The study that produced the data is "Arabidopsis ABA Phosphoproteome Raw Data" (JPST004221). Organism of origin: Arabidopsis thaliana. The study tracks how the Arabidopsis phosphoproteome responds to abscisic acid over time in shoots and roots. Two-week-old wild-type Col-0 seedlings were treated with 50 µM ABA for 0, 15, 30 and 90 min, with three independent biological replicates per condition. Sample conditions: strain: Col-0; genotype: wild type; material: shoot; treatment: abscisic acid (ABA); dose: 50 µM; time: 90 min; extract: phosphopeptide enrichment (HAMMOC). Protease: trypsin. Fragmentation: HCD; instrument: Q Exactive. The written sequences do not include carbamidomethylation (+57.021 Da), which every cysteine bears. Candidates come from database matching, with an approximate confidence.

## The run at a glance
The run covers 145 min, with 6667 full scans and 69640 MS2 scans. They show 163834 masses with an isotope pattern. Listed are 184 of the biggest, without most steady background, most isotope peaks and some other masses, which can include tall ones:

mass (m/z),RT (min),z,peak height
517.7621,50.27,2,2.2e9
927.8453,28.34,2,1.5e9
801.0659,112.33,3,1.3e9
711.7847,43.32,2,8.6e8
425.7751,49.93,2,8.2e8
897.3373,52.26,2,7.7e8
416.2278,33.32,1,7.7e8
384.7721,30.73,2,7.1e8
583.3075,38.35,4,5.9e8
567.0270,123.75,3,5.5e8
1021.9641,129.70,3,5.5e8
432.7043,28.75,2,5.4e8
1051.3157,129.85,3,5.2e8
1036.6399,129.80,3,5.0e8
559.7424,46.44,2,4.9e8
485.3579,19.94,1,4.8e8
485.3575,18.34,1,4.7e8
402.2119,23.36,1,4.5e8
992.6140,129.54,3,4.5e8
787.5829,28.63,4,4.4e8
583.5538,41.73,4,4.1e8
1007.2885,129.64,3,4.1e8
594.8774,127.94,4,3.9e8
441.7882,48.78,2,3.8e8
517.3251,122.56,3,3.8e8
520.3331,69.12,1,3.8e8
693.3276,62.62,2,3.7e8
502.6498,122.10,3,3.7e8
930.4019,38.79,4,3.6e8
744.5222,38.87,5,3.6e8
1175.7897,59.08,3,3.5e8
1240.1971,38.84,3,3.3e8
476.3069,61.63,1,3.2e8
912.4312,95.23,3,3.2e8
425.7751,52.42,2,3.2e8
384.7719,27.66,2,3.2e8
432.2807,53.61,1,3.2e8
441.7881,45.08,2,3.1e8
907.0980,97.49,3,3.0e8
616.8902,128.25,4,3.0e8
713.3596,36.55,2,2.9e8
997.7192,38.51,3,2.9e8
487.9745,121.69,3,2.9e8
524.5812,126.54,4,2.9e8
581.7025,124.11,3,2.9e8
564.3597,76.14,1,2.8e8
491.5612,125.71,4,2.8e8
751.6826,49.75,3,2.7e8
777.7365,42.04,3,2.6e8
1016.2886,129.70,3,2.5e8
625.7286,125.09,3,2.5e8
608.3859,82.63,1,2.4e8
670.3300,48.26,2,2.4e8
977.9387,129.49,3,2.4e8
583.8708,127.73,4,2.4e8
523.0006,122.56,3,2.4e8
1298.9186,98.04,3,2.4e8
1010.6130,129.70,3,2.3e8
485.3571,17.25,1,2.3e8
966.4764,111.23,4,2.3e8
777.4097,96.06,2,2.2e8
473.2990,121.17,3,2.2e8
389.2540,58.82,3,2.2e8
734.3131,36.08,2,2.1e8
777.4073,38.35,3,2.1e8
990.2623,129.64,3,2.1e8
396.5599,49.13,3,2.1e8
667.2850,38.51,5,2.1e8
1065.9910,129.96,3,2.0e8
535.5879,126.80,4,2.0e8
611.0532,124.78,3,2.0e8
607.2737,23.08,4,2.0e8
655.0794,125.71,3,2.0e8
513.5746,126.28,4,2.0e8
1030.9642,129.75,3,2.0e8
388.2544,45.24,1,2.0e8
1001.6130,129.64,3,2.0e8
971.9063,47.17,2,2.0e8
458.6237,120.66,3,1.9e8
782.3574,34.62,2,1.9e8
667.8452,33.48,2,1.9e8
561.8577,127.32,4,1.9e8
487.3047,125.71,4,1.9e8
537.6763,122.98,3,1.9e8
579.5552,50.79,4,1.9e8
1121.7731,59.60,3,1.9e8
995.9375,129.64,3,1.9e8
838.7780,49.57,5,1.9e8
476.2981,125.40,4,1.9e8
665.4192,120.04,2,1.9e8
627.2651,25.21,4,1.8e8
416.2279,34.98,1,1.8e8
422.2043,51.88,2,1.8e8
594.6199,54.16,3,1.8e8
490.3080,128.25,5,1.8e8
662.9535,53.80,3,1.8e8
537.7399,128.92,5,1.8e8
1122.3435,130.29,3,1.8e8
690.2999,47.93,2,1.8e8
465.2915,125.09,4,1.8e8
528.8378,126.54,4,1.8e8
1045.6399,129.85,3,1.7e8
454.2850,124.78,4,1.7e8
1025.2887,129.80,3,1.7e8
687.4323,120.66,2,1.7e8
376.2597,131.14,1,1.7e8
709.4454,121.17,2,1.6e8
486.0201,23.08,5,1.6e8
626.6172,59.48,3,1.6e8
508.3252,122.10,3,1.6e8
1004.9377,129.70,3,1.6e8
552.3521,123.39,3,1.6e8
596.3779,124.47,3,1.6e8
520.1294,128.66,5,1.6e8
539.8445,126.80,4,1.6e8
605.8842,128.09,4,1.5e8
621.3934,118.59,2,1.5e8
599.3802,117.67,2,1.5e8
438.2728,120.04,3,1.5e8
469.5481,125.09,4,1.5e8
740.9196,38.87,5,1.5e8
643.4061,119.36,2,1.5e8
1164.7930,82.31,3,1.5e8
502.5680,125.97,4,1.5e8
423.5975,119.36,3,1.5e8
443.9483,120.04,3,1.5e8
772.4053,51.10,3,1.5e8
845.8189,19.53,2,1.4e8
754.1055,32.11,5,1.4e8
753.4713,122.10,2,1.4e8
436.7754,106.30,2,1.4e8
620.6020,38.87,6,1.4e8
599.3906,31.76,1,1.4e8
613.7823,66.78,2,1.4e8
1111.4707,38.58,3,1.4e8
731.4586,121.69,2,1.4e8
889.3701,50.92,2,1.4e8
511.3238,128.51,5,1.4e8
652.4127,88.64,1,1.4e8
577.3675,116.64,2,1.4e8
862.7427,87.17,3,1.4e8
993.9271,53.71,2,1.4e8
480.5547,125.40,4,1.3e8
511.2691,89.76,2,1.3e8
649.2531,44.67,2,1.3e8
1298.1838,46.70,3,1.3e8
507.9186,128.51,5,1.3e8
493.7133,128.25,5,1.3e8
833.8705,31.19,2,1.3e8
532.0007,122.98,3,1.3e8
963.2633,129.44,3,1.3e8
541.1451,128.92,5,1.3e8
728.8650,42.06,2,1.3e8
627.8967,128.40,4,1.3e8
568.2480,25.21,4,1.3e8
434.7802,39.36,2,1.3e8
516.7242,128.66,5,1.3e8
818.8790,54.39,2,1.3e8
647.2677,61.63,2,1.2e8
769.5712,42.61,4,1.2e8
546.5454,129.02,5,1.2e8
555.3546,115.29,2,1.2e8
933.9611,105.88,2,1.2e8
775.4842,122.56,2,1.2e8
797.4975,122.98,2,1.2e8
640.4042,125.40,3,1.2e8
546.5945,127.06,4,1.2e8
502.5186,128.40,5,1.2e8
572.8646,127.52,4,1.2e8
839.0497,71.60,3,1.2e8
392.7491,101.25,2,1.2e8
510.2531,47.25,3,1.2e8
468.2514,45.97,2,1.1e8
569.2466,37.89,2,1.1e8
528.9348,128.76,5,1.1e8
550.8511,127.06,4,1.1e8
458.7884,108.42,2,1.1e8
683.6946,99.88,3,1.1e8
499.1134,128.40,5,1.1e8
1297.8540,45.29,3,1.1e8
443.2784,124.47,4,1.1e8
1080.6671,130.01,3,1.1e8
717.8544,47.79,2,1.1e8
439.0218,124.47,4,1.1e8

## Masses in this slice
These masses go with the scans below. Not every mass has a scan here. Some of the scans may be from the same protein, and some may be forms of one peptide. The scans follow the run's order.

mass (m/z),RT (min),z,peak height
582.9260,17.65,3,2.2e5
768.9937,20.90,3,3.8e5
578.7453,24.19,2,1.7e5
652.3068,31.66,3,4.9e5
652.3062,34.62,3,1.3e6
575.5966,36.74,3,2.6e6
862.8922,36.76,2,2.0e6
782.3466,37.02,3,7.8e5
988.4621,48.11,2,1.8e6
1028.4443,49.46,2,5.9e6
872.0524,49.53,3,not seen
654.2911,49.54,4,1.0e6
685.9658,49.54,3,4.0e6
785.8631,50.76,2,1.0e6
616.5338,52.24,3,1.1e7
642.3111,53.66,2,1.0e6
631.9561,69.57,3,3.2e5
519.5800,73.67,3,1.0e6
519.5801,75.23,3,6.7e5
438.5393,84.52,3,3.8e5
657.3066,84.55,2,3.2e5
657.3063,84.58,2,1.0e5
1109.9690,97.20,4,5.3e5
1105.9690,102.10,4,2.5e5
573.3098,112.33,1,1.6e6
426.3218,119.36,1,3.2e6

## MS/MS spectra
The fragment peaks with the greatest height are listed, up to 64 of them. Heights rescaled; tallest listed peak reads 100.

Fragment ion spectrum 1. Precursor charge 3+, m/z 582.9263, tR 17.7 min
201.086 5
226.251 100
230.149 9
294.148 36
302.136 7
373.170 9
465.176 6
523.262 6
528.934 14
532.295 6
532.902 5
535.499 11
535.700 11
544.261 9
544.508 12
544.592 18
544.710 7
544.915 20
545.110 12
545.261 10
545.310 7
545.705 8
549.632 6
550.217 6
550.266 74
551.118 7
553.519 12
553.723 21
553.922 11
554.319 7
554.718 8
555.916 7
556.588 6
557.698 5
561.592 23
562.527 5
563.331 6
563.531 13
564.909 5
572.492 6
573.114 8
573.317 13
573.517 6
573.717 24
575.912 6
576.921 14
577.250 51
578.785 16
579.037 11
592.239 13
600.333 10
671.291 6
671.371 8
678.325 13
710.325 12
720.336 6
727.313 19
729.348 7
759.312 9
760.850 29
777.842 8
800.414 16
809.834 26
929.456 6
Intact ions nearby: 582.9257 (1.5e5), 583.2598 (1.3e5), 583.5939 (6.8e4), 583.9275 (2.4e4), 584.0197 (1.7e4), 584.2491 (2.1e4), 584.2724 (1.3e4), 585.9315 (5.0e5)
Assigned peaks: 294.148 y2 | 759.312 y13++ | 809.834 y14++ | 230.149 b2 | 600.333 b6 | 671.371 b7 | 800.414 b8 | 929.456 b9 | 727.313 b13++ | 592.239 y5-H3PO4 | 720.336 y6-H3PO4 | 465.176 y7-H2O++ | 710.325 y13-H3PO4++ | 760.850 y14-H3PO4++ | 777.842 y14-CH4SO++ | 678.325 b13-H3PO4++ | 550.266 precursor-H3PO4+++ | 561.592 precursor-CH4SO+++ | 576.921 precursor-H2O+++ | 577.250 precursor-NH3+++ | 302.136 internal TEA | 373.170 internal TEAA
Candidate sequences:
1) KTEAAVAEEKS[+79.9663]NDM[+15.9949]K (almost certain)
Protein: Methyl-CpG-binding domain-containing protein 10 (MBD10, Q9XI36)

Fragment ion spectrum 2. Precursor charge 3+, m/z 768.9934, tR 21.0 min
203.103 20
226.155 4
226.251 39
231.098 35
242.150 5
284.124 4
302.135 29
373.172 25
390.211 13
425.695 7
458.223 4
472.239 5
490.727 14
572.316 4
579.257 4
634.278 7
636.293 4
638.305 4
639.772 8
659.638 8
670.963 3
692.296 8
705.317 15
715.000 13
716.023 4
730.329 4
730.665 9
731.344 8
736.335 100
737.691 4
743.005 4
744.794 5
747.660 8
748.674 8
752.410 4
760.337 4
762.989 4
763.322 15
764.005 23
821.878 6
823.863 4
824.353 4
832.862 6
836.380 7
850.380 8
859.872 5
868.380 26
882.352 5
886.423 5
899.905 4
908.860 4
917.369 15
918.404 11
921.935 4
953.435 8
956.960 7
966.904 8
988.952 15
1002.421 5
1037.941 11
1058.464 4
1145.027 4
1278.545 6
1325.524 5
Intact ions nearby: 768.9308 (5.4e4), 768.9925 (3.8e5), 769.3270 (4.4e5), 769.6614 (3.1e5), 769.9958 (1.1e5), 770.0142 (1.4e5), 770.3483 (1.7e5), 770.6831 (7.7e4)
Assigned peaks: 390.211 y3 | 634.278 y5 | 705.317 y6 | 490.727 y8++ | 917.369 y15++ | 966.904 y16++ | 1002.421 y17++ | 1037.941 y18++ | 692.296 y18+++ | 231.098 b2 | 302.135 b3 | 373.172 b4 | 472.239 b5 | 1325.524 b12 | 1278.545 y11-H3PO4 | 639.772 y11-H3PO4++ | 832.862 y14-H3PO4++ | 868.380 y15-H3PO4++ | 908.860 y15-NH3++ | 953.435 y17-H3PO4++ | 988.952 y18-H3PO4++ | 284.124 b3-H2O | 203.103 a2 | 736.335 precursor-H3PO4+++ | 747.660 precursor-CH4SO+++ | 762.989 precursor-H2O+++ | 763.322 precursor-NH3+++ | 242.150 internal AAV | 458.223 internal AEEK
Candidate sequences:
1) TEAAVAEEKS[+79.9663]NDM[+15.9949]KAEDTNR (almost certain)
Protein: Methyl-CpG-binding domain-containing protein 10 (MBD10, Q9XI36)

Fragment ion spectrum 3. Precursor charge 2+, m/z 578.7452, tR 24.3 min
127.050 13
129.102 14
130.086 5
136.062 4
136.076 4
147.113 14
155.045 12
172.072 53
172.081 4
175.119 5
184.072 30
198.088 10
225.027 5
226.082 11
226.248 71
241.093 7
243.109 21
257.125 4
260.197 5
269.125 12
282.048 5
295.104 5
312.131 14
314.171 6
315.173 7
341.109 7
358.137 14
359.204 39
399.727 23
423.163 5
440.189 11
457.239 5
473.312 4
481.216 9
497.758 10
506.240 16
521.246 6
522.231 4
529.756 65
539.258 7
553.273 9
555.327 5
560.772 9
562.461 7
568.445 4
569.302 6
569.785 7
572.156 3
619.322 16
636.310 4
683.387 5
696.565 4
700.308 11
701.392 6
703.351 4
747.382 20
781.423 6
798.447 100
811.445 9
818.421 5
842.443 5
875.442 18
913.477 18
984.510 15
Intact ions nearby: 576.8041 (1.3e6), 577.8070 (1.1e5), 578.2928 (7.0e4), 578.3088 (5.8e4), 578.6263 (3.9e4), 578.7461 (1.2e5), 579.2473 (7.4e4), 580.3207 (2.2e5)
Assigned peaks: 175.119 y1 | 359.204 y3 | 506.240 y4 | 619.322 y5 | 747.382 y6 | 818.421 y7 | 875.442 y8 | 225.027 b2 | 282.048 b3 | 555.327 y5-CH4SO | 683.387 y6-CH4SO | 811.445 y8-CH4SO | 127.050 b2-H3PO4 | 184.072 b3-H3PO4 | 241.093 b4-H3PO4 | 312.131 b5-H3PO4 | 440.189 b6-H3PO4 | 553.273 b7-H3PO4 | 700.308 b8-H3PO4 | 529.756 precursor-H3PO4++ | 257.125 internal GAQ
Candidate sequences:
1) S[+79.9663]GGGAQLM[+15.9949]PSR (almost certain)
Protein: Phototropic-responsive NPH3 family protein NPY1 (NPY1, Q8H1D3)
Apparently also in the isolation window: GNADPNNNVLK [z=2] - 147.113 y1 | 172.072 b2 | 243.109 b3 | 260.197 y2 | 358.137 b4 | 473.312 y4 | 701.392 y6 | 798.447 y7 | 913.477 y8 | 984.510 y9

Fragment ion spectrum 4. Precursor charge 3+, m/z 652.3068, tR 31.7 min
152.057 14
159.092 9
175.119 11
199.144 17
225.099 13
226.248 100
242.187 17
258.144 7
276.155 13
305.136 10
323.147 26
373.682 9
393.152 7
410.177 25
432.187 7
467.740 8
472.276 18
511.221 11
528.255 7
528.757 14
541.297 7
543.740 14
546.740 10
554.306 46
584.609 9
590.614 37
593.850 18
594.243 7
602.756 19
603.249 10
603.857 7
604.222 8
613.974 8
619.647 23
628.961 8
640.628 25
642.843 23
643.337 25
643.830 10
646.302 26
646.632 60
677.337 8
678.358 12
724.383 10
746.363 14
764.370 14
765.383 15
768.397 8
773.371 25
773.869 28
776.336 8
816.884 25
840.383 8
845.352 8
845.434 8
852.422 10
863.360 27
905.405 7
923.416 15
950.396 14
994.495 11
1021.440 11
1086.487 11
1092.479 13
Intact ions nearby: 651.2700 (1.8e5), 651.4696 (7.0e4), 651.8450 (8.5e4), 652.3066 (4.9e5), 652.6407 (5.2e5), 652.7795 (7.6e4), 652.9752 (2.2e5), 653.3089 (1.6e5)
Assigned peaks: 276.155 y2 | 472.276 y4 | 776.336 y6 | 863.360 y7 | 432.187 y7++ | 950.396 y8 | 1021.440 y9 | 511.221 y9++ | 1092.479 y10 | 546.740 y10++ | 773.371 y15++ | 816.884 y16++ | 590.614 y17+++ | 323.147 b3 | 410.177 b4 | 677.337 b7 | 764.370 b8 | 467.740 b10++ | 840.383 b17++ | 258.144 y2-H2O | 541.297 y5-H3PO4 | 678.358 y6-H3PO4 | 765.383 y7-H3PO4 | 845.352 y7-H2O | 852.422 y8-H3PO4 | 994.495 y10-H3PO4 | 724.383 y15-H3PO4++ | 305.136 b3-H2O | 393.152 b4-NH3 | 746.363 b8-H2O | 373.682 b8-H2O++ | 845.434 b9-H2O | 619.647 precursor-H3PO4+++ | 646.302 precursor-H2O+++ | 646.632 precursor-NH3+++ | 225.099 internal HS | 773.869 y15++ iso1
Candidate sequences:
1) ANHSPVASVAASSHS[+79.9663]PVEK (almost certain)
Protein: Phototropic-responsive NPH3 family protein NPY1 (NPY1, Q8H1D3)

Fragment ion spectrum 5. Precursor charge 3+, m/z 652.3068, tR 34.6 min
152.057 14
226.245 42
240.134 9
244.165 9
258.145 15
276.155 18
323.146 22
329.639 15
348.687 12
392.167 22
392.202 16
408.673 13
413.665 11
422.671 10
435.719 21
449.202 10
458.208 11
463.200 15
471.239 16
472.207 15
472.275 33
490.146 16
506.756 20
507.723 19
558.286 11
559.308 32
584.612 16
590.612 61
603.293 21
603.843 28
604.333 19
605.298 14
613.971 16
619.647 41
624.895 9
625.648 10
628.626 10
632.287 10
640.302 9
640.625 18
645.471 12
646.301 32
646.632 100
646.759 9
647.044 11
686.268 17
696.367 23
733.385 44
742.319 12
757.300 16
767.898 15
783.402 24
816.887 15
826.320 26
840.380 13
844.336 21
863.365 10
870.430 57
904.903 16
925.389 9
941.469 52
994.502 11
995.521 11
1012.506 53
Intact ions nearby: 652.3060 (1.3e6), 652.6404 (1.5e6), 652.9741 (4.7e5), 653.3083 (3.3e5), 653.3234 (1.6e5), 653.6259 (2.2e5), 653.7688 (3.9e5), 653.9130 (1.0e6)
Same precursor as scan 4, but 3 min later. A modification may sit on another residue here, which would move the fragments between the two sites. Recurring here: that scan's b3, b17++, y2, y4, y16++ and y17+++.
Assigned peaks: 276.155 y2 | 472.275 y4 | 559.308 y5 | 696.367 y6 | 348.687 y6++ | 783.402 y7 | 392.202 y7++ | 870.430 y8 | 435.719 y8++ | 941.469 y9 | 471.239 y9++ | 1012.506 y10 | 506.756 y10++ | 733.385 y15++ | 816.887 y16++ | 590.612 y17+++ | 628.626 y18+++ | 323.146 b3 | 490.146 b4 | 686.268 b6 | 757.300 b7 | 844.336 b8 | 422.671 b8++ | 472.207 b9++ | 507.723 b10++ | 742.319 b15++ | 840.380 b17++ | 904.903 b18++ | 258.145 y2-H2O | 994.502 y10-H2O | 767.898 y16-H3PO4++ | 392.167 b4-H3PO4 | 826.320 b8-H2O | 413.665 b8-H2O++ | 925.389 b9-H2O | 463.200 b9-H2O++ | 619.647 precursor-H3PO4+++ | 646.301 precursor-H2O+++ | 646.632 precursor-NH3+++
Candidate sequences:
1) ANHS[+79.9663]PVASVAASSHSPVEK (almost certain)
Protein: Phototropic-responsive NPH3 family protein NPY1 (NPY1, Q8H1D3)

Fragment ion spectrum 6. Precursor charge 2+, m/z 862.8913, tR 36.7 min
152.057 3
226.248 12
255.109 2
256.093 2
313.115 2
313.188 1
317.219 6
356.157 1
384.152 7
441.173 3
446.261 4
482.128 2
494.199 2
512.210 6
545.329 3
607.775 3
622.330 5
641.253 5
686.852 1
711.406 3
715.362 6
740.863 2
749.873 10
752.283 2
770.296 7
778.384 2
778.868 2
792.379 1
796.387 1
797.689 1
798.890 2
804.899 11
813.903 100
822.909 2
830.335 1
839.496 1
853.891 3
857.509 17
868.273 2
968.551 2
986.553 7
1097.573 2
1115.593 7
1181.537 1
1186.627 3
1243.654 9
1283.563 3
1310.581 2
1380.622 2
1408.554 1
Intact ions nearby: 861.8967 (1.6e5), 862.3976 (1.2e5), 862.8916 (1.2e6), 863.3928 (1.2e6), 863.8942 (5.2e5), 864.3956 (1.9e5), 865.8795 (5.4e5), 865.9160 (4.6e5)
Assigned peaks: 317.219 y3 | 446.261 y4 | 545.329 y5 | 857.509 y8 | 986.553 y9 | 1115.593 y10 | 1186.627 y11 | 1243.654 y12 | 622.330 y12++ | 686.852 y13++ | 715.362 y14++ | 482.128 b5 | 868.273 b9 | 1408.554 b14 | 839.496 y8-H2O | 749.873 y15-H3PO4++ | 778.384 y16-H3PO4++ | 255.109 b4-H3PO4 | 384.152 b5-H3PO4 | 441.173 b6-H3PO4 | 512.210 b7-H3PO4 | 641.253 b8-H3PO4 | 770.296 b9-H3PO4 | 1181.537 b13-H3PO4 | 1310.581 b14-H3PO4 | 813.903 precursor-H3PO4++ | 853.891 precursor-H2O++ | 313.188 internal PSK
Candidate sequences:
1) AGS[+79.9663]GEGAEEPSKVEGLK (almost certain)
Protein: Methyl-CpG-binding domain-containing protein 10 (MBD10, Q9XI36)

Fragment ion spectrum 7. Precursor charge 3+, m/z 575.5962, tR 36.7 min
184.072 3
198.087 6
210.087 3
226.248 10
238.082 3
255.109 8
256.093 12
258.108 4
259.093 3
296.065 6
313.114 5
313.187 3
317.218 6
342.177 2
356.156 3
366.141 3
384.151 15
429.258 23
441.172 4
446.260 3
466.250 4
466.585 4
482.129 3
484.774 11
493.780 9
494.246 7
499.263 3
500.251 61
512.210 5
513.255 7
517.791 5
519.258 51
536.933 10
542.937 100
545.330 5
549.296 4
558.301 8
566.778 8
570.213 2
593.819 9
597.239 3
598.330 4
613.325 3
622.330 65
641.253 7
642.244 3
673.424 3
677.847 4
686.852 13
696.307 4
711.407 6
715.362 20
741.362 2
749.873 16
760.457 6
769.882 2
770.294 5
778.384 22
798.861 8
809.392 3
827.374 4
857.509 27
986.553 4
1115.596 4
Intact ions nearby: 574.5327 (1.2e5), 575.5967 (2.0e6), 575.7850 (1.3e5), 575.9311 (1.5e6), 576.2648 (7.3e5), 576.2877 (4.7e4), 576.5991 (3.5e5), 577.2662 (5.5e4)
Same neutral mass as scan 6, at another charge and at about the same time. Shared peaks include scan 6's y4, y5, y8, y9, y10, y12++, y13++ and y14++.
Assigned peaks: 317.218 y3 | 446.260 y4 | 545.330 y5 | 673.424 y6 | 760.457 y7 | 857.509 y8 | 429.258 y8++ | 986.553 y9 | 493.780 y9++ | 1115.596 y10 | 558.301 y10++ | 593.819 y11++ | 622.330 y12++ | 686.852 y13++ | 715.362 y14++ | 798.861 y15++ | 827.374 y16++ | 296.065 b3 | 482.129 b5 | 484.774 y9-H2O++ | 549.296 y10-H2O++ | 613.325 y12-H2O++ | 677.847 y13-H2O++ | 749.873 y15-H3PO4++ | 778.384 y16-H3PO4++ | 198.087 b3-H3PO4 | 255.109 b4-H3PO4 | 384.151 b5-H3PO4 | 441.172 b6-H3PO4 | 512.210 b7-H3PO4 | 641.253 b8-H3PO4 | 770.294 b9-H3PO4 | 542.937 precursor-H3PO4+++ | 258.108 internal EGA | 259.093 internal EE | 313.187 internal PSK
Candidate sequences:
1) AGS[+79.9663]GEGAEEPSKVEGLK (almost certain)
Protein: Methyl-CpG-binding domain-containing protein 10 (MBD10, Q9XI36)

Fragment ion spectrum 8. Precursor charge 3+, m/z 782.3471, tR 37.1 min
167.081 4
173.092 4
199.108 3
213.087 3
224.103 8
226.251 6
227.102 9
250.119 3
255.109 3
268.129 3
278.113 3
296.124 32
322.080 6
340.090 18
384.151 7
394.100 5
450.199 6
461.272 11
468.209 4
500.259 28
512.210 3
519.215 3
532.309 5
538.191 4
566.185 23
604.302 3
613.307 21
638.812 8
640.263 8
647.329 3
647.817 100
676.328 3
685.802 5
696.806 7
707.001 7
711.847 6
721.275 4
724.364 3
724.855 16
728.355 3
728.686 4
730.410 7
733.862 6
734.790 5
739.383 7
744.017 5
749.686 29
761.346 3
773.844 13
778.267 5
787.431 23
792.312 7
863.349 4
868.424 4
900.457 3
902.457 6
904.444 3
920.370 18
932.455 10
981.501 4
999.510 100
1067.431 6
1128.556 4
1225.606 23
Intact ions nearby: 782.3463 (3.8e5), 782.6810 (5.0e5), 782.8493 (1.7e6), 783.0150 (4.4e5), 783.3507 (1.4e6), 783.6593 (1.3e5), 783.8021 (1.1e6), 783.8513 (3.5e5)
Relative to scan 7, this peptide measures about 620.25 Da heavier. Shifted by that mass, divided by the ion's charge: that scan's y8++ to 739.383 (y13++ here), y10++ to 868.424 (y15++ here), y12++ to 932.455 (y17++ here).
Assigned peaks: 739.383 y13++ | 868.424 y15++ | 932.455 y17++ | 640.263 b13++ | 900.457 y17-CH4SO++ | 255.109 b4-H3PO4 | 384.151 b5-H3PO4 | 512.210 b7-H3PO4 | 749.686 precursor-H3PO4+++
Candidate sequences:
1) AGS[+79.9663]GEGAEEPSKVEGLKDTEM[+15.9949]K (highly likely)
Protein: Methyl-CpG-binding domain-containing protein 10 (MBD10, Q9XI36)

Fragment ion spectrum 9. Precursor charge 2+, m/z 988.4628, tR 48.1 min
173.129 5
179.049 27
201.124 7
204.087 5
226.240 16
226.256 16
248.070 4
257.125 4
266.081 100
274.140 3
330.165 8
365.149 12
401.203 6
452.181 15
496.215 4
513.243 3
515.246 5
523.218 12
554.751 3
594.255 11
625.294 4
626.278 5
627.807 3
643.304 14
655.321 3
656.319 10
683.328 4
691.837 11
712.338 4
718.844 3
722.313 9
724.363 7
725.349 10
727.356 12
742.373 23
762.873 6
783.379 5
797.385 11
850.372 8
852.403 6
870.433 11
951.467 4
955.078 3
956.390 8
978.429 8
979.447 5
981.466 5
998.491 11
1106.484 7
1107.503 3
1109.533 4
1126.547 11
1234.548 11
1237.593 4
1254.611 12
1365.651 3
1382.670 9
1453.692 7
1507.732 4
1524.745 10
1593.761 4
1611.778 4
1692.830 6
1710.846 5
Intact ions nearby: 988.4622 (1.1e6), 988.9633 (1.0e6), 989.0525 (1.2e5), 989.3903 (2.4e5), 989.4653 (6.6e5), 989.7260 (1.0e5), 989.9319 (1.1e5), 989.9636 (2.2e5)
Assigned peaks: 179.049 y1 | 266.081 y2 | 365.149 y3 | 452.181 y4 | 523.218 y5 | 594.255 y6 | 722.313 y8 | 850.372 y9 | 978.429 y10 | 1106.484 y11 | 1234.548 y12 | 201.124 b2 | 330.165 b3 | 401.203 b4 | 515.246 b5 | 643.304 b6 | 742.373 b7 | 870.433 b8 | 998.491 b9 | 1126.547 b10 | 1254.611 b11 | 1382.670 b13 | 1453.692 b14 | 1524.745 b15 | 1611.778 b16 | 1710.846 b17 | 248.070 y2-H2O | 625.294 b6-H2O | 626.278 b6-NH3 | 724.363 b7-H2O | 725.349 b7-NH3 | 981.466 b9-NH3 | 1365.651 b13-NH3 | 1593.761 b16-H2O | 1692.830 b17-H2O | 173.129 a2 | 979.447 precursor-H2O++ | 257.125 internal QQ | 274.140 internal SVS | 513.243 internal QQQQ
Candidate sequences:
1) SLEANQVQQQQGAAASVSC (almost certain)
Protein: Methyl-CpG-binding domain-containing protein 10 (MBD10, Q9XI36)

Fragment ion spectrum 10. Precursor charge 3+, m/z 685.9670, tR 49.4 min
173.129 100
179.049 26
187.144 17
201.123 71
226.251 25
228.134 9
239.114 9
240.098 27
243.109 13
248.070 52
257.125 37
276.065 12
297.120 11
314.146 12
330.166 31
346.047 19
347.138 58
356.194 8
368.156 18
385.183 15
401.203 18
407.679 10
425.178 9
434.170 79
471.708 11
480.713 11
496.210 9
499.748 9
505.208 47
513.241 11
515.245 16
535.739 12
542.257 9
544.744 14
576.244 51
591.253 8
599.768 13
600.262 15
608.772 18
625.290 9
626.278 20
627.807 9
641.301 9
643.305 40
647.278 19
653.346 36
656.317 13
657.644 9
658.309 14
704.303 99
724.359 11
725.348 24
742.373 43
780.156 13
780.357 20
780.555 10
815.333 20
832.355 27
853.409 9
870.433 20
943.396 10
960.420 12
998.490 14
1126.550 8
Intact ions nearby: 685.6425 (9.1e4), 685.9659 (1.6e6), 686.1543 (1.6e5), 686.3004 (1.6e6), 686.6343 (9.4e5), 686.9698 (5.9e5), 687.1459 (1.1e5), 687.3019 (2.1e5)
Relative to scan 9, this peptide measures about 79.97 Da heavier. Shared peaks include that scan's b4, b5, b6, b7, b8, b9, b10 and y1. Shifted by that mass: scan 9's y2 to 346.047.
Assigned peaks: 179.049 y1 | 346.047 y2 | 201.123 b2 | 330.166 b3 | 401.203 b4 | 515.245 b5 | 643.305 b6 | 742.373 b7 | 870.433 b8 | 998.490 b9 | 1126.550 b10 | 248.070 y2-H3PO4 | 347.138 y3-H3PO4 | 434.170 y4-H3PO4 | 505.208 y5-H3PO4 | 576.244 y6-H3PO4 | 647.278 y7-H3PO4 | 704.303 y8-H3PO4 | 832.355 y9-H3PO4 | 960.420 y10-H3PO4 | 625.290 b6-H2O | 626.278 b6-NH3 | 724.359 b7-H2O | 725.348 b7-NH3 | 853.409 b8-NH3 | 173.129 a2 | 228.134 internal QV | 243.109 internal NQ | 257.125 internal QQ | 314.146 internal ANQ | 356.194 internal QVQ | 385.183 internal QQQ | 513.241 internal QQQQ
Candidate sequences:
1) SLEANQVQQQQGAAASVS[+79.9663]C (almost certain)
Protein: Methyl-CpG-binding domain-containing protein 10 (MBD10, Q9XI36)

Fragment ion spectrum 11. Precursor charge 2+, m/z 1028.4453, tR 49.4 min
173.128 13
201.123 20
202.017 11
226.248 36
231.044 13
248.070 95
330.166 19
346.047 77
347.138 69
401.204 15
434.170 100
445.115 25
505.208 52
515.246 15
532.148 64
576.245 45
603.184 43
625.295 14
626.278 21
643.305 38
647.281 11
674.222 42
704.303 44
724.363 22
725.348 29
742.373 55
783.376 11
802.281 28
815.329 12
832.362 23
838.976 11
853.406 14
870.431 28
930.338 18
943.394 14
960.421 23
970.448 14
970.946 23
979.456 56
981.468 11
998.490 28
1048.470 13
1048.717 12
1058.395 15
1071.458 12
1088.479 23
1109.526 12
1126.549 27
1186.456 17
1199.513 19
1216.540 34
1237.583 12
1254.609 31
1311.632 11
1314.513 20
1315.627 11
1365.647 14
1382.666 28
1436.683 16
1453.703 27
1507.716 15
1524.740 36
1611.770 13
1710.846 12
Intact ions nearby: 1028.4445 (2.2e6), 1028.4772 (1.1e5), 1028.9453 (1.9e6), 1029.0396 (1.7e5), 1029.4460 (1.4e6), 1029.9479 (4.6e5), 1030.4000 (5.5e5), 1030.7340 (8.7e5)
The same neutral mass as scan 10, at another charge and at about the same time. Shared peaks include scan 10's b4, b5, b6, b7, b8, b9, b10 and y2.
Assigned peaks: 346.047 y2 | 445.115 y3 | 532.148 y4 | 603.184 y5 | 674.222 y6 | 802.281 y8 | 930.338 y9 | 1058.395 y10 | 1186.456 y11 | 1314.513 y12 | 201.123 b2 | 330.166 b3 | 401.204 b4 | 515.246 b5 | 643.305 b6 | 742.373 b7 | 870.431 b8 | 998.490 b9 | 1126.549 b10 | 1254.609 b11 | 1311.632 b12 | 1382.666 b13 | 1453.703 b14 | 1524.740 b15 | 1611.770 b16 | 1710.846 b17 | 248.070 y2-H3PO4 | 347.138 y3-H3PO4 | 434.170 y4-H3PO4 | 505.208 y5-H3PO4 | 576.245 y6-H3PO4 | 647.281 y7-H3PO4 | 704.303 y8-H3PO4 | 832.362 y9-H3PO4 | 960.421 y10-H3PO4 | 1088.479 y11-H3PO4 | 1216.540 y12-H3PO4 | 625.295 b6-H2O | 626.278 b6-NH3 | 724.363 b7-H2O | 725.348 b7-NH3 | 853.406 b8-NH3 | 981.468 b9-NH3 | 1109.526 b10-NH3 | 1237.583 b11-NH3 | 1365.647 b13-NH3 | 1436.683 b14-NH3 | 1507.716 b15-NH3 | 173.128 a2 | 979.456 precursor-H3PO4++
Candidate sequences:
1) SLEANQVQQQQGAAASVS[+79.9663]C (almost certain)
Protein: Methyl-CpG-binding domain-containing protein 10 (MBD10, Q9XI36)

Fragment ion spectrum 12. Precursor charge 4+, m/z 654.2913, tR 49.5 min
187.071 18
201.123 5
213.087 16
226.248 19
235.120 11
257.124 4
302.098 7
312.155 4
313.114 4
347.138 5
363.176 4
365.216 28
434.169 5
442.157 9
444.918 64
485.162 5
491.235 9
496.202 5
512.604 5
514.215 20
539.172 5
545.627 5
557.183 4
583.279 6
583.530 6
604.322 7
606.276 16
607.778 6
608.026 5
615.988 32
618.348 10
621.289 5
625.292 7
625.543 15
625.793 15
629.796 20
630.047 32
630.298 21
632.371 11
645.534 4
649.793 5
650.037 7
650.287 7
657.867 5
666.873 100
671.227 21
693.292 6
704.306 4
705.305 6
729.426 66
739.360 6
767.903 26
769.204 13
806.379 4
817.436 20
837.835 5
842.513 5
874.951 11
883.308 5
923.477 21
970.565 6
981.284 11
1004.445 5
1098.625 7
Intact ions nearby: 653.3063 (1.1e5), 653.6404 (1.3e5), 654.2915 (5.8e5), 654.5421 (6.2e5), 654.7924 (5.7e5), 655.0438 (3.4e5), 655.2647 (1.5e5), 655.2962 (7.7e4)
Assigned peaks: 632.371 y5 | 729.426 y6 | 365.216 y6++ | 842.513 y7 | 970.565 y8 | 1098.625 y9 | 618.348 y10++ | 666.873 y11++ | 444.918 y11+++ | 767.903 y13++ | 817.436 y14++ | 874.951 y15++ | 923.477 y16++ | 615.988 y16+++ | 607.778 y21++++ | 187.071 b2 | 302.098 b3 | 769.204 b7 | 981.284 b9 | 657.867 y11-H2O++ | 442.157 b5-H3PO4 | 557.183 b6-H3PO4 | 671.227 b7-H3PO4 | 883.308 b9-H3PO4 | 837.835 b16-H3PO4++ | 629.796 precursor-H3PO4++++ | 649.793 precursor-H2O++++ | 650.037 precursor-NH3++++ | 213.087 internal PD | 235.120 internal PH | 257.124 internal QQ | 312.155 internal PDV | 363.176 internal PHQ | 491.235 internal PHQQ | 514.215 internal PDVSD | 604.322 internal PHQQI | 608.026 y21++++ iso1 | 630.047 precursor-H3PO4++++ iso1 | 630.298 precursor-H3PO4++++ iso2 | 650.287 precursor-NH3++++ iso1
Candidate sequences:
1) ADDGT[+79.9663]DNPDVSDPHQQIPSEIKR (almost certain)
Protein: DNA replication licensing factor MCM7 (MCM7, P43299)

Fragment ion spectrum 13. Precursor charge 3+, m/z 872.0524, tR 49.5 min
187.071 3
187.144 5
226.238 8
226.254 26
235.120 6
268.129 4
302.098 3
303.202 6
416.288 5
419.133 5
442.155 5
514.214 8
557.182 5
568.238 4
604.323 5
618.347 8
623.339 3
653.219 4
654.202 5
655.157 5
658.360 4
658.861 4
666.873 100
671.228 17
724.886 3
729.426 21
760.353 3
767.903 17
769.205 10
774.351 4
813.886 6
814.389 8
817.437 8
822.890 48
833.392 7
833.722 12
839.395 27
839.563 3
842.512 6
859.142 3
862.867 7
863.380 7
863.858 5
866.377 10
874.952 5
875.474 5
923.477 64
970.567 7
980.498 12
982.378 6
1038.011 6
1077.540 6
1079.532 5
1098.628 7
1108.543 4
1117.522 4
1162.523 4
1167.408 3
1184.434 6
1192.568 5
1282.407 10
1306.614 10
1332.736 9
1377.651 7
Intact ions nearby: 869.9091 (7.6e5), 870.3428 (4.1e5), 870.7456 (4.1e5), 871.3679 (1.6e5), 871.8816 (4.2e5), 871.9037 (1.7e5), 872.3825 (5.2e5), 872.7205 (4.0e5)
Same neutral mass as scan 12, at another charge and at about the same time. Recurring here: scan 12's y8, y9, y10++, y11++, y13++, y14++, y15++ and y16++.
Assigned peaks: 729.426 y6 | 842.512 y7 | 970.567 y8 | 1098.628 y9 | 618.347 y10++ | 1332.736 y11 | 666.873 y11++ | 767.903 y13++ | 817.437 y14++ | 874.952 y15++ | 923.477 y16++ | 980.498 y17++ | 1038.011 y18++ | 187.071 b2 | 302.098 b3 | 655.157 b6 | 769.205 b7 | 1282.407 b12 | 658.360 y11-NH3++ | 1079.532 y19-H3PO4++ | 442.155 b5-H3PO4 | 557.182 b6-H3PO4 | 671.228 b7-H3PO4 | 982.378 b10-H3PO4 | 1184.434 b12-H3PO4 | 839.395 precursor-H3PO4+++ | 866.377 precursor-NH3+++ | 235.120 internal PH | 514.214 internal PDVSD | 604.323 internal PHQQI | 658.861 y11-NH3++ iso1
Candidate sequences:
1) ADDGT[+79.9663]DNPDVSDPHQQIPSEIKR (almost certain)
Protein: DNA replication licensing factor MCM7 (MCM7, P43299)

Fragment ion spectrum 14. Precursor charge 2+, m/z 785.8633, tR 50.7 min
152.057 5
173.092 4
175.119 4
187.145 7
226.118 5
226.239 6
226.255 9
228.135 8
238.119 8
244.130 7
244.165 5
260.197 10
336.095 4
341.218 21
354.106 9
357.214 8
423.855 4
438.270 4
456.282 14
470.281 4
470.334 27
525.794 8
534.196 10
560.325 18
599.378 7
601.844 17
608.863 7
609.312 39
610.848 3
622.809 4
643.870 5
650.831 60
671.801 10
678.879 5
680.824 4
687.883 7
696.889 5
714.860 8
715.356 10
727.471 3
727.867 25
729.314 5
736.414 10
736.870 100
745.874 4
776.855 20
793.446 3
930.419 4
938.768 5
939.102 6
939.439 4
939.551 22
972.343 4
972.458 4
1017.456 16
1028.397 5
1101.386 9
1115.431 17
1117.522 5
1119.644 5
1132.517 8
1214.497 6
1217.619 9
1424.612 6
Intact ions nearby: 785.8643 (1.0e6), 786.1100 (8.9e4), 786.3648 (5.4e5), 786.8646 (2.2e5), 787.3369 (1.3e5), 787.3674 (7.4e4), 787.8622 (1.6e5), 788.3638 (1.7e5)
Assigned peaks: 260.197 y2 | 470.334 y4 | 599.378 y5 | 727.471 y6 | 939.551 y8 | 470.281 y8++ | 1217.619 y10 | 609.312 y10++ | 173.092 b2 | 354.106 b3 | 972.343 b8 | 1101.386 b9 | 1424.612 b12 | 1119.644 y10-H3PO4 | 560.325 y10-H3PO4++ | 650.831 y11-H3PO4++ | 336.095 b3-H2O | 534.196 b5-H3PO4 | 736.870 precursor-H3PO4++ | 776.855 precursor-H2O++ | 244.130 internal DK
Candidate sequences:
1) ATT[+79.9663]PT[+79.9663]PDKEPLLK (almost certain)
Protein: Methyl-CpG-binding domain-containing protein 10 (MBD10, Q9XI36)

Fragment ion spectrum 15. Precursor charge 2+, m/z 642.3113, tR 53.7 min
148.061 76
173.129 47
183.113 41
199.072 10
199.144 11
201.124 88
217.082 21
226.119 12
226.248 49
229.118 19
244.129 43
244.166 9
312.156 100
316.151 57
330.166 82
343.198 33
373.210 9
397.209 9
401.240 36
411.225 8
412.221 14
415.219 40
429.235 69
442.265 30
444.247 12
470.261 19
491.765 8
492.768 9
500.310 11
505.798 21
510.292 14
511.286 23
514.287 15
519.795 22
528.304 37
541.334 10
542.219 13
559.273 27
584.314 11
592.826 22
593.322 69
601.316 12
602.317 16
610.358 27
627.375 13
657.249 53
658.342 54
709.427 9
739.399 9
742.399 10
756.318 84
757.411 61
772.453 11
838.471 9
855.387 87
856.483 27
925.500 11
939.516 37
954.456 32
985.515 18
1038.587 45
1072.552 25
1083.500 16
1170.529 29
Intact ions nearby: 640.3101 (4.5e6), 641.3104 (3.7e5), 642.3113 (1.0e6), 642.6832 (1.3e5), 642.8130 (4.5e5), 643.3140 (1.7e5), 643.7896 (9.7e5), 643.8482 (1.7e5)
Assigned peaks: 148.061 y1 | 542.219 y4 | 657.249 y5 | 756.318 y6 | 855.387 y7 | 954.456 y8 | 1083.500 y9 | 1170.529 y10 | 201.124 b2 | 330.166 b3 | 429.235 b4 | 528.304 b5 | 627.375 b6 | 742.399 b7 | 229.118 y2-H2O | 316.151 y3-H3PO4 | 444.247 y4-H3PO4 | 559.273 y5-H3PO4 | 658.342 y6-H3PO4 | 757.411 y7-H3PO4 | 856.483 y8-H3PO4 | 985.515 y9-H3PO4 | 1072.552 y10-H3PO4 | 183.113 b2-H2O | 312.156 b3-H2O | 411.225 b4-H2O | 510.292 b5-H2O | 939.516 b9-H3PO4 | 470.261 b9-H3PO4++ | 1038.587 b10-H3PO4 | 519.795 b10-H3PO4++ | 173.129 a2 | 401.240 a4 | 500.310 a5 | 593.322 precursor-H3PO4++ | 199.072 internal SE-H2O | 199.144 internal VV | 217.082 internal SE | 244.129 internal DK | 343.198 internal VDK | 415.219 internal SEVV | 442.265 internal VVDK
Candidate sequences:
1) ISEVVVDKS[+79.9663]VE (almost certain)
Protein: Small ribosomal subunit protein uS5w (RPS2D, Q9SCM3)

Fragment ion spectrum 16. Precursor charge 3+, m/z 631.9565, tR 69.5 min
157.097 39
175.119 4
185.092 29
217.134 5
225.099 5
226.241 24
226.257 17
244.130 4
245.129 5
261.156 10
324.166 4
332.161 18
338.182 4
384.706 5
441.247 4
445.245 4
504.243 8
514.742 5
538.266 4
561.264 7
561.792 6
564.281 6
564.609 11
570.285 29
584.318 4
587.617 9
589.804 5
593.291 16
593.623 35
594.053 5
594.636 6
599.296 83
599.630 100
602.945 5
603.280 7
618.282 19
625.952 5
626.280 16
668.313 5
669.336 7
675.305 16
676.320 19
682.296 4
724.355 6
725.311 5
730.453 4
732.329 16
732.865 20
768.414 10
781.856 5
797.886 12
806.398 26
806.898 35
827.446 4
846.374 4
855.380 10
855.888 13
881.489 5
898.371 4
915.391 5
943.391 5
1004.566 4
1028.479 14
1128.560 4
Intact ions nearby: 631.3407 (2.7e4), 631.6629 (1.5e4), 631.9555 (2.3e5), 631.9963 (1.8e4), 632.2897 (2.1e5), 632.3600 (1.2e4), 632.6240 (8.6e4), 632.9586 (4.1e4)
Assigned peaks: 261.156 y2 | 504.243 y5 | 561.264 y6 | 618.282 y7 | 675.305 y8 | 732.329 y9 | 846.374 y10 | 725.311 y15++ | 781.856 y16++ | 855.380 y17++ | 602.945 y18+++ | 185.092 b2 | 332.161 b3 | 445.245 b4 | 669.336 b6 | 384.706 b7++ | 881.489 b8 | 441.247 b8++ | 244.130 y2-NH3 | 915.391 y11-H3PO4 | 1028.479 y12-H3PO4 | 514.742 y12-H3PO4++ | 564.281 y13-H3PO4++ | 676.320 y15-H3PO4++ | 732.865 y16-H3PO4++ | 806.398 y17-H3PO4++ | 589.804 b12-H3PO4++ | 157.097 a2 | 599.296 precursor-H3PO4+++ | 625.952 precursor-H2O+++ | 626.280 precursor-NH3+++ | 217.134 internal PF-CO | 225.099 internal SH | 245.129 internal PF | 324.166 internal SHV | 338.182 internal LSH | 599.630 precursor-H3PO4+++ iso1 | 603.280 y18+++ iso1 | 806.898 y17-H3PO4++ iso1 | 855.888 y17++ iso1
Candidate sequences:
1) SPFLSHVLS[+79.9663]NGGGGGGENK (almost certain)
Protein: Mechanosensitive ion channel protein 6 (MSL6, Q9SYM1)

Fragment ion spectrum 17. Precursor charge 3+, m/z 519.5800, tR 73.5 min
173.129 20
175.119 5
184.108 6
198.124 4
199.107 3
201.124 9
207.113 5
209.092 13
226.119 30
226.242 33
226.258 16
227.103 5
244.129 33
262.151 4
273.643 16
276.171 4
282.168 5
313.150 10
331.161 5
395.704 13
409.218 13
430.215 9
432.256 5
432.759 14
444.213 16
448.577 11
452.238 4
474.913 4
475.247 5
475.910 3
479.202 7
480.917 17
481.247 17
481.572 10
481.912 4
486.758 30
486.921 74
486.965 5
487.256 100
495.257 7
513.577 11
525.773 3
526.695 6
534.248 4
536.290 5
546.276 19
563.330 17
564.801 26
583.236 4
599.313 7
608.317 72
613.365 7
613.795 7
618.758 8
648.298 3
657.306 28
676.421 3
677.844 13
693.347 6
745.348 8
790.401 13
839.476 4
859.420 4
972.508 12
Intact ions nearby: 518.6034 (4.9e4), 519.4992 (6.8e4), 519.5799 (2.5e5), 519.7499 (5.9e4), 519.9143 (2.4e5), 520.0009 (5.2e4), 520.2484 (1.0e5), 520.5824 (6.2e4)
Assigned peaks: 175.119 y1 | 262.151 y2 | 409.218 y3 | 546.276 y4 | 273.643 y4++ | 693.347 y5 | 790.401 y6 | 395.704 y6++ | 479.202 y7++ | 613.795 y10++ | 657.306 y11++ | 244.129 b2 | 331.161 b3 | 487.256 b5 | 648.298 b11++ | 859.420 y7-H3PO4 | 430.215 y7-H3PO4++ | 972.508 y8-H3PO4 | 486.758 y8-H3PO4++ | 536.290 y9-H3PO4++ | 564.801 y10-H3PO4++ | 608.317 y11-H3PO4++ | 226.119 b2-H2O | 227.103 b2-NH3 | 313.150 b3-H2O | 525.773 b10-H3PO4++ | 599.313 b11-H3PO4++ | 486.921 precursor-H3PO4+++ | 513.577 precursor-H2O+++
Candidate sequences:
1) DKSGVLS[+79.9663]PFHFSR (almost certain)
Protein: Probable cinnamyl alcohol dehydrogenase 9 (CAD9, P42734)

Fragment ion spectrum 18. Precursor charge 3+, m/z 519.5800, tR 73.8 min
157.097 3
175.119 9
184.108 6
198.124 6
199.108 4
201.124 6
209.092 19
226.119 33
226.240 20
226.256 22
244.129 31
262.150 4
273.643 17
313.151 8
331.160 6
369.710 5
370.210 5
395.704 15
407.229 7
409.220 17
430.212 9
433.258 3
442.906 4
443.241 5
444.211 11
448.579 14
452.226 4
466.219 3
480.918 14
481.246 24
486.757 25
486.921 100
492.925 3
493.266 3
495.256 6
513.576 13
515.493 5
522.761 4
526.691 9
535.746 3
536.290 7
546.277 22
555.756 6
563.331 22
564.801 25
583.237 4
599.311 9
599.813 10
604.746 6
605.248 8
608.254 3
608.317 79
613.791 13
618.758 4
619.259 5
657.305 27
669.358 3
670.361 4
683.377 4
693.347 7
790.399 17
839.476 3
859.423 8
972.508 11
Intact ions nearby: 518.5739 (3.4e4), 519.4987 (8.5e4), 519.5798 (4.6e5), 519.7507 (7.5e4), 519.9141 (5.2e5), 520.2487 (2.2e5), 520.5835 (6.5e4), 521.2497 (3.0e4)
The same precursor as scan 17 and at about the same time. The peaks in common include that scan's y3, y4, y4++, y5, y6, y6++, y10++ and y11++.
Assigned peaks: 175.119 y1 | 262.150 y2 | 409.220 y3 | 546.277 y4 | 273.643 y4++ | 693.347 y5 | 790.399 y6 | 395.704 y6++ | 535.746 y8++ | 613.791 y10++ | 657.305 y11++ | 244.129 b2 | 331.160 b3 | 859.423 y7-H3PO4 | 430.212 y7-H3PO4++ | 972.508 y8-H3PO4 | 486.757 y8-H3PO4++ | 536.290 y9-H3PO4++ | 564.801 y10-H3PO4++ | 608.317 y11-H3PO4++ | 226.119 b2-H2O | 313.151 b3-H2O | 669.358 b7-H3PO4 | 599.311 b11-H3PO4++ | 486.921 precursor-H3PO4+++ | 513.576 precursor-H2O+++ | 157.097 internal GV | 599.813 b11-H3PO4++ iso1
Candidate sequences:
1) DKSGVLS[+79.9663]PFHFSR (almost certain)
Protein: Probable cinnamyl alcohol dehydrogenase 9 (CAD9, P42734)

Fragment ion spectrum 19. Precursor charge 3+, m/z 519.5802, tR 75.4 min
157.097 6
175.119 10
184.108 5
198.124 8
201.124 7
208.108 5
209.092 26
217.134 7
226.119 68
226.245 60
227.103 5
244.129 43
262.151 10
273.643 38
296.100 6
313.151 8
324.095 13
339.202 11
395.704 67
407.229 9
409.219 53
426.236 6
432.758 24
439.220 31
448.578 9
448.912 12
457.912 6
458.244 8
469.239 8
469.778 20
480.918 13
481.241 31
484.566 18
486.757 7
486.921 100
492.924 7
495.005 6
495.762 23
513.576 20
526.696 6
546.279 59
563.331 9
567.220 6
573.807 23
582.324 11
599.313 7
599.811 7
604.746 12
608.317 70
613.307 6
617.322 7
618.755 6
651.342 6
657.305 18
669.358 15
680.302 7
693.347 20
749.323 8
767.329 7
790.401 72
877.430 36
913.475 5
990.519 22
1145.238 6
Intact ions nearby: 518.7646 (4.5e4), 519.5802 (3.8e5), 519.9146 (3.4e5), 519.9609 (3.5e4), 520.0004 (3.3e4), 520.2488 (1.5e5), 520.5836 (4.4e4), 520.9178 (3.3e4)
Same precursor as scan 17, but 2 min later. A modification may sit on another residue here, which would move the fragments between the two sites. The peaks in common include that scan's y2, y3, y4, y4++, y5, y6, y6++ and y11++.
Assigned peaks: 175.119 y1 | 262.151 y2 | 409.219 y3 | 546.279 y4 | 273.643 y4++ | 693.347 y5 | 790.401 y6 | 395.704 y6++ | 877.430 y7 | 439.220 y7++ | 990.519 y8 | 495.762 y8++ | 573.807 y10++ | 657.305 y11++ | 481.241 y12+++ | 244.129 b2 | 567.220 b5 | 680.302 b6 | 767.329 b7 | 486.757 y8-H2O++ | 608.317 y11-H3PO4++ | 226.119 b2-H2O | 227.103 b2-NH3 | 313.151 b3-H3PO4 | 469.239 b5-H3PO4 | 582.324 b6-H3PO4 | 669.358 b7-H3PO4 | 749.323 b7-H2O | 913.475 b9-H3PO4 | 486.921 precursor-H3PO4+++ | 513.576 precursor-H2O+++ | 157.097 internal GV | 201.124 internal LS | 296.100 internal KS[+79.9663] | 324.095 internal S[+79.9663]GV
Candidate sequences:
1) DKS[+79.9663]GVLSPFHFSR (almost certain)
Protein: Probable cinnamyl alcohol dehydrogenase 9 (CAD9, P42734)

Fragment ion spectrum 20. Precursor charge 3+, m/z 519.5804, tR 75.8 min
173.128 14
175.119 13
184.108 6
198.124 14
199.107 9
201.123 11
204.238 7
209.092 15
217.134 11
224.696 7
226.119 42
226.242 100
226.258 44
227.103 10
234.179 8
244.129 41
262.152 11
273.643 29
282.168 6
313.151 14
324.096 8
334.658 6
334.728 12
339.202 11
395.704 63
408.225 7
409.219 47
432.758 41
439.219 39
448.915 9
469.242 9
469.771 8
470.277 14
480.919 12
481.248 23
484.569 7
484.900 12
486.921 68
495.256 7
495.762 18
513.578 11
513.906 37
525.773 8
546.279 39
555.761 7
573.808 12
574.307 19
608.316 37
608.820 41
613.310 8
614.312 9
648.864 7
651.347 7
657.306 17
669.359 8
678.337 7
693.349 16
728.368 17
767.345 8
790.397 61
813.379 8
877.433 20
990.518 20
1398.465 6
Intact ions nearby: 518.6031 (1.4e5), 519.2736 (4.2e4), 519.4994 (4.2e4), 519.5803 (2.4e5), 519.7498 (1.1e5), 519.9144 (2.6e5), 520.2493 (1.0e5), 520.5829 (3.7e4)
The same precursor as scan 19 and at about the same time. The peaks in common include that scan's y6, y6++, y7, y7++, y8, y8++, y10++ and y11++.
Assigned peaks: 175.119 y1 | 262.152 y2 | 409.219 y3 | 546.279 y4 | 273.643 y4++ | 693.349 y5 | 790.397 y6 | 395.704 y6++ | 877.433 y7 | 439.219 y7++ | 990.518 y8 | 495.762 y8++ | 573.808 y10++ | 657.306 y11++ | 244.129 b2 | 608.316 y11-H3PO4++ | 226.119 b2-H2O | 227.103 b2-NH3 | 313.151 b3-H3PO4 | 469.242 b5-H3PO4 | 669.359 b7-H3PO4 | 525.773 b10-H3PO4++ | 486.921 precursor-H3PO4+++ | 513.578 precursor-H2O+++ | 513.906 precursor-NH3+++ | 173.128 internal LS-CO | 201.123 internal LS | 324.096 internal S[+79.9663]GV | 608.820 y11-H3PO4++ iso1
Candidate sequences:
1) DKS[+79.9663]GVLSPFHFSR (almost certain)
Protein: Probable cinnamyl alcohol dehydrogenase 9 (CAD9, P42734)

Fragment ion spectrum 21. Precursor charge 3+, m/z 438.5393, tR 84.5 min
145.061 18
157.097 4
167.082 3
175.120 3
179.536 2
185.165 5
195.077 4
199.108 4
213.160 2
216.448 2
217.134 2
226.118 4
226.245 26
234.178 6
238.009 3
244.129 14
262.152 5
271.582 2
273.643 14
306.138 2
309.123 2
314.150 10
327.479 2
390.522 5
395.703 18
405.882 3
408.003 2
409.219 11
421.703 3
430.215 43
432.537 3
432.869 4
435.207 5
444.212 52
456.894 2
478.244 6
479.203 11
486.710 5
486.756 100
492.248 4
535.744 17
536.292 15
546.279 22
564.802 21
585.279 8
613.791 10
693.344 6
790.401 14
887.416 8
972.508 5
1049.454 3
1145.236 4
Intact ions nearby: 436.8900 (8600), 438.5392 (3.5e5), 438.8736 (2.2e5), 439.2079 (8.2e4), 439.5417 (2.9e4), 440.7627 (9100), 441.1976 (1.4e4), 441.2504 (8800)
Relative to scan 17, the neutral mass is about 243.12 Da lighter. Recurring here: that scan's y3, y4, y4++, y5, y6, y6++, y7++ and y10++. Shifted by that mass, divided by the ion's charge: scan 17's b5 to 244.129 (b3 here), y11++ to 535.744 (y8++ here).
Assigned peaks: 175.120 y1 | 262.152 y2 | 409.219 y3 | 546.279 y4 | 273.643 y4++ | 693.344 y5 | 790.401 y6 | 395.703 y6++ | 479.203 y7++ | 535.744 y8++ | 585.279 y9++ | 390.522 y9+++ | 613.791 y10++ | 145.061 b2 | 244.129 b3 | 430.215 y7-H3PO4++ | 972.508 y8-H3PO4 | 486.756 y8-H3PO4++ | 536.292 y9-H3PO4++ | 564.802 y10-H3PO4++ | 226.118 b3-H2O | 405.882 precursor-H3PO4+++ | 432.537 precursor-H2O+++ | 432.869 precursor-NH3+++ | 157.097 internal GV | 185.165 internal VL-CO | 213.160 internal VL
Candidate sequences:
1) SGVLS[+79.9663]PFHFSR (almost certain)
Protein: Probable cinnamyl alcohol dehydrogenase 9 (CAD9, P42734) (or a close relative)

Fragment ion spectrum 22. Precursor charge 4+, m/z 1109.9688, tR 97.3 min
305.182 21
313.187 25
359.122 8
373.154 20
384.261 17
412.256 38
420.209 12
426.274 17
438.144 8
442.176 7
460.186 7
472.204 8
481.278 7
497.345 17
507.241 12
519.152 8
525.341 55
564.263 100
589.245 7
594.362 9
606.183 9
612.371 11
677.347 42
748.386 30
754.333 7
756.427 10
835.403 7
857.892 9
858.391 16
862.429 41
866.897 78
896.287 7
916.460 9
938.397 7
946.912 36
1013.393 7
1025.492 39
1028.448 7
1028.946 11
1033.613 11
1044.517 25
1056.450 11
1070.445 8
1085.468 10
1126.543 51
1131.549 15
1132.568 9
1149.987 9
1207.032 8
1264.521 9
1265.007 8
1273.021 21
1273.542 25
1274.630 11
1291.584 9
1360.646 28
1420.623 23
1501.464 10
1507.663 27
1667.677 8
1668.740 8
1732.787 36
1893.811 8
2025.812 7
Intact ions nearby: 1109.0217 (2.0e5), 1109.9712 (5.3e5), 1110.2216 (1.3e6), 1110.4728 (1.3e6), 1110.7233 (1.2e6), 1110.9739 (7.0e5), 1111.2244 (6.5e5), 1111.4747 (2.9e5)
Assigned peaks: 305.182 y3 | 420.209 y4 | 507.241 y5 | 564.263 y6 | 677.347 y7 | 748.386 y8 | 862.429 y9 | 1025.492 y10 | 1126.543 y11 | 1360.646 y13 | 1732.787 y16 | 866.897 y16++ | 946.912 y17++ | 1028.448 y18++ | 1085.468 y19++ | 1149.987 y20++ | 313.187 b4 | 412.256 b5 | 525.341 b6 | 612.371 b7 | 756.427 b9 | 916.460 b10 | 1044.517 b11 | 1131.549 b12 | 1291.584 b13 | 1420.623 b14 | 1507.663 b15 | 1667.677 b16 | 2025.812 b19 | 857.892 y16-H2O++ | 858.391 y16-NH3++ | 938.397 y17-NH3++ | 594.362 b7-H2O | 384.261 a5 | 497.345 a6 | 359.122 internal DQD | 373.154 internal PQM[+15.9949] | 438.144 internal NYC | 460.186 internal PQM[+15.9949]S | 472.204 internal DQDL | 519.152 internal CDQD | 1028.946 y18++ iso1
Candidate sequences:
1) VGVGVISGSCQSCESCDQDLENYCPQM[+15.9949]SFTYNAIGSDGTK (almost certain)
Protein: Probable cinnamyl alcohol dehydrogenase 9 (CAD9, P42734)

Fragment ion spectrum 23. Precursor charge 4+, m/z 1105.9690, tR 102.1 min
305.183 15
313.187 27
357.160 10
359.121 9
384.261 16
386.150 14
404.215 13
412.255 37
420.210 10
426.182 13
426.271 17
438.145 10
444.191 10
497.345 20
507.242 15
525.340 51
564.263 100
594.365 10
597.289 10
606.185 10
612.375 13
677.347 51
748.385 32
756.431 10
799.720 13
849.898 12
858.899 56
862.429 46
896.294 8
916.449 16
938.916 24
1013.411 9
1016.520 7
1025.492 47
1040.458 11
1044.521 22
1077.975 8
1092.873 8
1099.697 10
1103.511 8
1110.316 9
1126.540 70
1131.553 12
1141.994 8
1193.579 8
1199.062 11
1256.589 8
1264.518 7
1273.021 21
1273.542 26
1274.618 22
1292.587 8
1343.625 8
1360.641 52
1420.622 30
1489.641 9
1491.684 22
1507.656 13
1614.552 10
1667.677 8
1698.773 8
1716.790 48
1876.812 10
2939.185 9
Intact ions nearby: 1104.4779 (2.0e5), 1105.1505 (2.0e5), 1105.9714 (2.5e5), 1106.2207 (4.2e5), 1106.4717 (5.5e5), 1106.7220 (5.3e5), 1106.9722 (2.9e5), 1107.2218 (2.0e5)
Against scan 22, the neutral mass is about 16.00 Da lighter. The peaks in common include scan 22's y5, y6, y7, y8, y9, y10, y11 and y13. Shifted by that mass, divided by the ion's charge: scan 22's y16 to 1716.790, y16++ to 858.899, y17++ to 938.916, y20++ to 1141.994.
Assigned peaks: 305.183 y3 | 420.210 y4 | 507.242 y5 | 564.263 y6 | 677.347 y7 | 748.385 y8 | 862.429 y9 | 1025.492 y10 | 1126.540 y11 | 1360.641 y13 | 1491.684 y14 | 1716.790 y16 | 858.899 y16++ | 1876.812 y17 | 938.916 y17++ | 1141.994 y20++ | 313.187 b4 | 412.255 b5 | 525.340 b6 | 612.375 b7 | 756.431 b9 | 916.449 b10 | 1044.521 b11 | 1131.553 b12 | 1420.622 b14 | 1507.656 b15 | 1667.677 b16 | 1256.589 y12-NH3 | 1343.625 y13-NH3 | 1698.773 y16-H2O | 849.898 y16-H2O++ | 594.365 b7-H2O | 1489.641 b15-H2O | 384.261 a5 | 497.345 a6 | 1016.520 a11 | 357.160 internal PQM | 359.121 internal DQD | 386.150 internal CPQ | 438.145 internal NYC | 444.191 internal PQMS
Candidate sequences:
1) VGVGVISGSCQSCESCDQDLENYCPQMSFTYNAIGSDGTK (almost certain)
Protein: Probable cinnamyl alcohol dehydrogenase 9 (CAD9, P42734)

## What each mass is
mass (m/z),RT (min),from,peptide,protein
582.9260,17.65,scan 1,KTEAAVAEEKS[+79.9663]NDM[+15.9949]K,MBD10
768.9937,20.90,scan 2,TEAAVAEEKS[+79.9663]NDM[+15.9949]KAEDTNR,MBD10
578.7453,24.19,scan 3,S[+79.9663]GGGAQLM[+15.9949]PSR,NPY1
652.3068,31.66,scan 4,ANHSPVASVAASSHS[+79.9663]PVEK,NPY1
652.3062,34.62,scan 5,ANHS[+79.9663]PVASVAASSHSPVEK,NPY1
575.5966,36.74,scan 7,AGS[+79.9663]GEGAEEPSKVEGLK,MBD10
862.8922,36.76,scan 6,AGS[+79.9663]GEGAEEPSKVEGLK,MBD10
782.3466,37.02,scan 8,AGS[+79.9663]GEGAEEPSKVEGLKDTEM[+15.9949]K,MBD10
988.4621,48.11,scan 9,SLEANQVQQQQGAAASVSC,MBD10
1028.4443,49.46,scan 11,SLEANQVQQQQGAAASVS[+79.9663]C,MBD10
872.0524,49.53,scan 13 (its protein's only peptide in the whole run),ADDGT[+79.9663]DNPDVSDPHQQIPSEIKR,MCM7 (rests on one peptide)
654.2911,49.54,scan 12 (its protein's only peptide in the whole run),ADDGT[+79.9663]DNPDVSDPHQQIPSEIKR,MCM7 (rests on one peptide)
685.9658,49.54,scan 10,SLEANQVQQQQGAAASVS[+79.9663]C,MBD10
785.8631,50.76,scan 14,ATT[+79.9663]PT[+79.9663]PDKEPLLK,MBD10
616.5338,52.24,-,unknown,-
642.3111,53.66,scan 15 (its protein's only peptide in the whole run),ISEVVVDKS[+79.9663]VE,RPS2D (rests on one peptide)
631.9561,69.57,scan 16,SPFLSHVLS[+79.9663]NGGGGGGENK,MSL6
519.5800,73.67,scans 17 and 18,DKSGVLS[+79.9663]PFHFSR,CAD9
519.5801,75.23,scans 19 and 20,DKS[+79.9663]GVLSPFHFSR,CAD9
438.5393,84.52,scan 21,SGVLS[+79.9663]PFHFSR,CAD9 (or a close relative)
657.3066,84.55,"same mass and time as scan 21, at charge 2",SGVLS[+79.9663]PFHFSR,CAD9 (or a close relative)
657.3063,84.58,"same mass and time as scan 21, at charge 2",SGVLS[+79.9663]PFHFSR,CAD9 (or a close relative)
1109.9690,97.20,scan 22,VGVGVISGSCQSCESCDQDLENYCPQM[+15.9949]SFTYNAIGSDGTK,CAD9
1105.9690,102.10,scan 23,VGVGVISGSCQSCESCDQDLENYCPQMSFTYNAIGSDGTK,CAD9
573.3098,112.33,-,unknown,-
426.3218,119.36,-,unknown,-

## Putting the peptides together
- Scans 1, 2, 6, 7, 8, 9, 10, 11 and 14: 6 peptides of Methyl-CpG-binding domain-containing protein 10 (MBD10, Q9XI36). These scans cover residues 87-99, 226-247 and 345-384 of its 384 residues.
- Scans 3, 4 and 5: 2 peptides of Phototropic-responsive NPH3 family protein NPY1 (NPY1, Q8H1D3). These scans cover residues 469-487 and 514-524 of its 571 residues.
- Scans 17, 18, 19, 20, 21, 22 and 23: 3 peptides of Probable cinnamyl alcohol dehydrogenase 9 (CAD9, P42734). These scans cover residues 20-32 and 94-133 of its 360 residues. 1 of the peptides could also come from a close relative.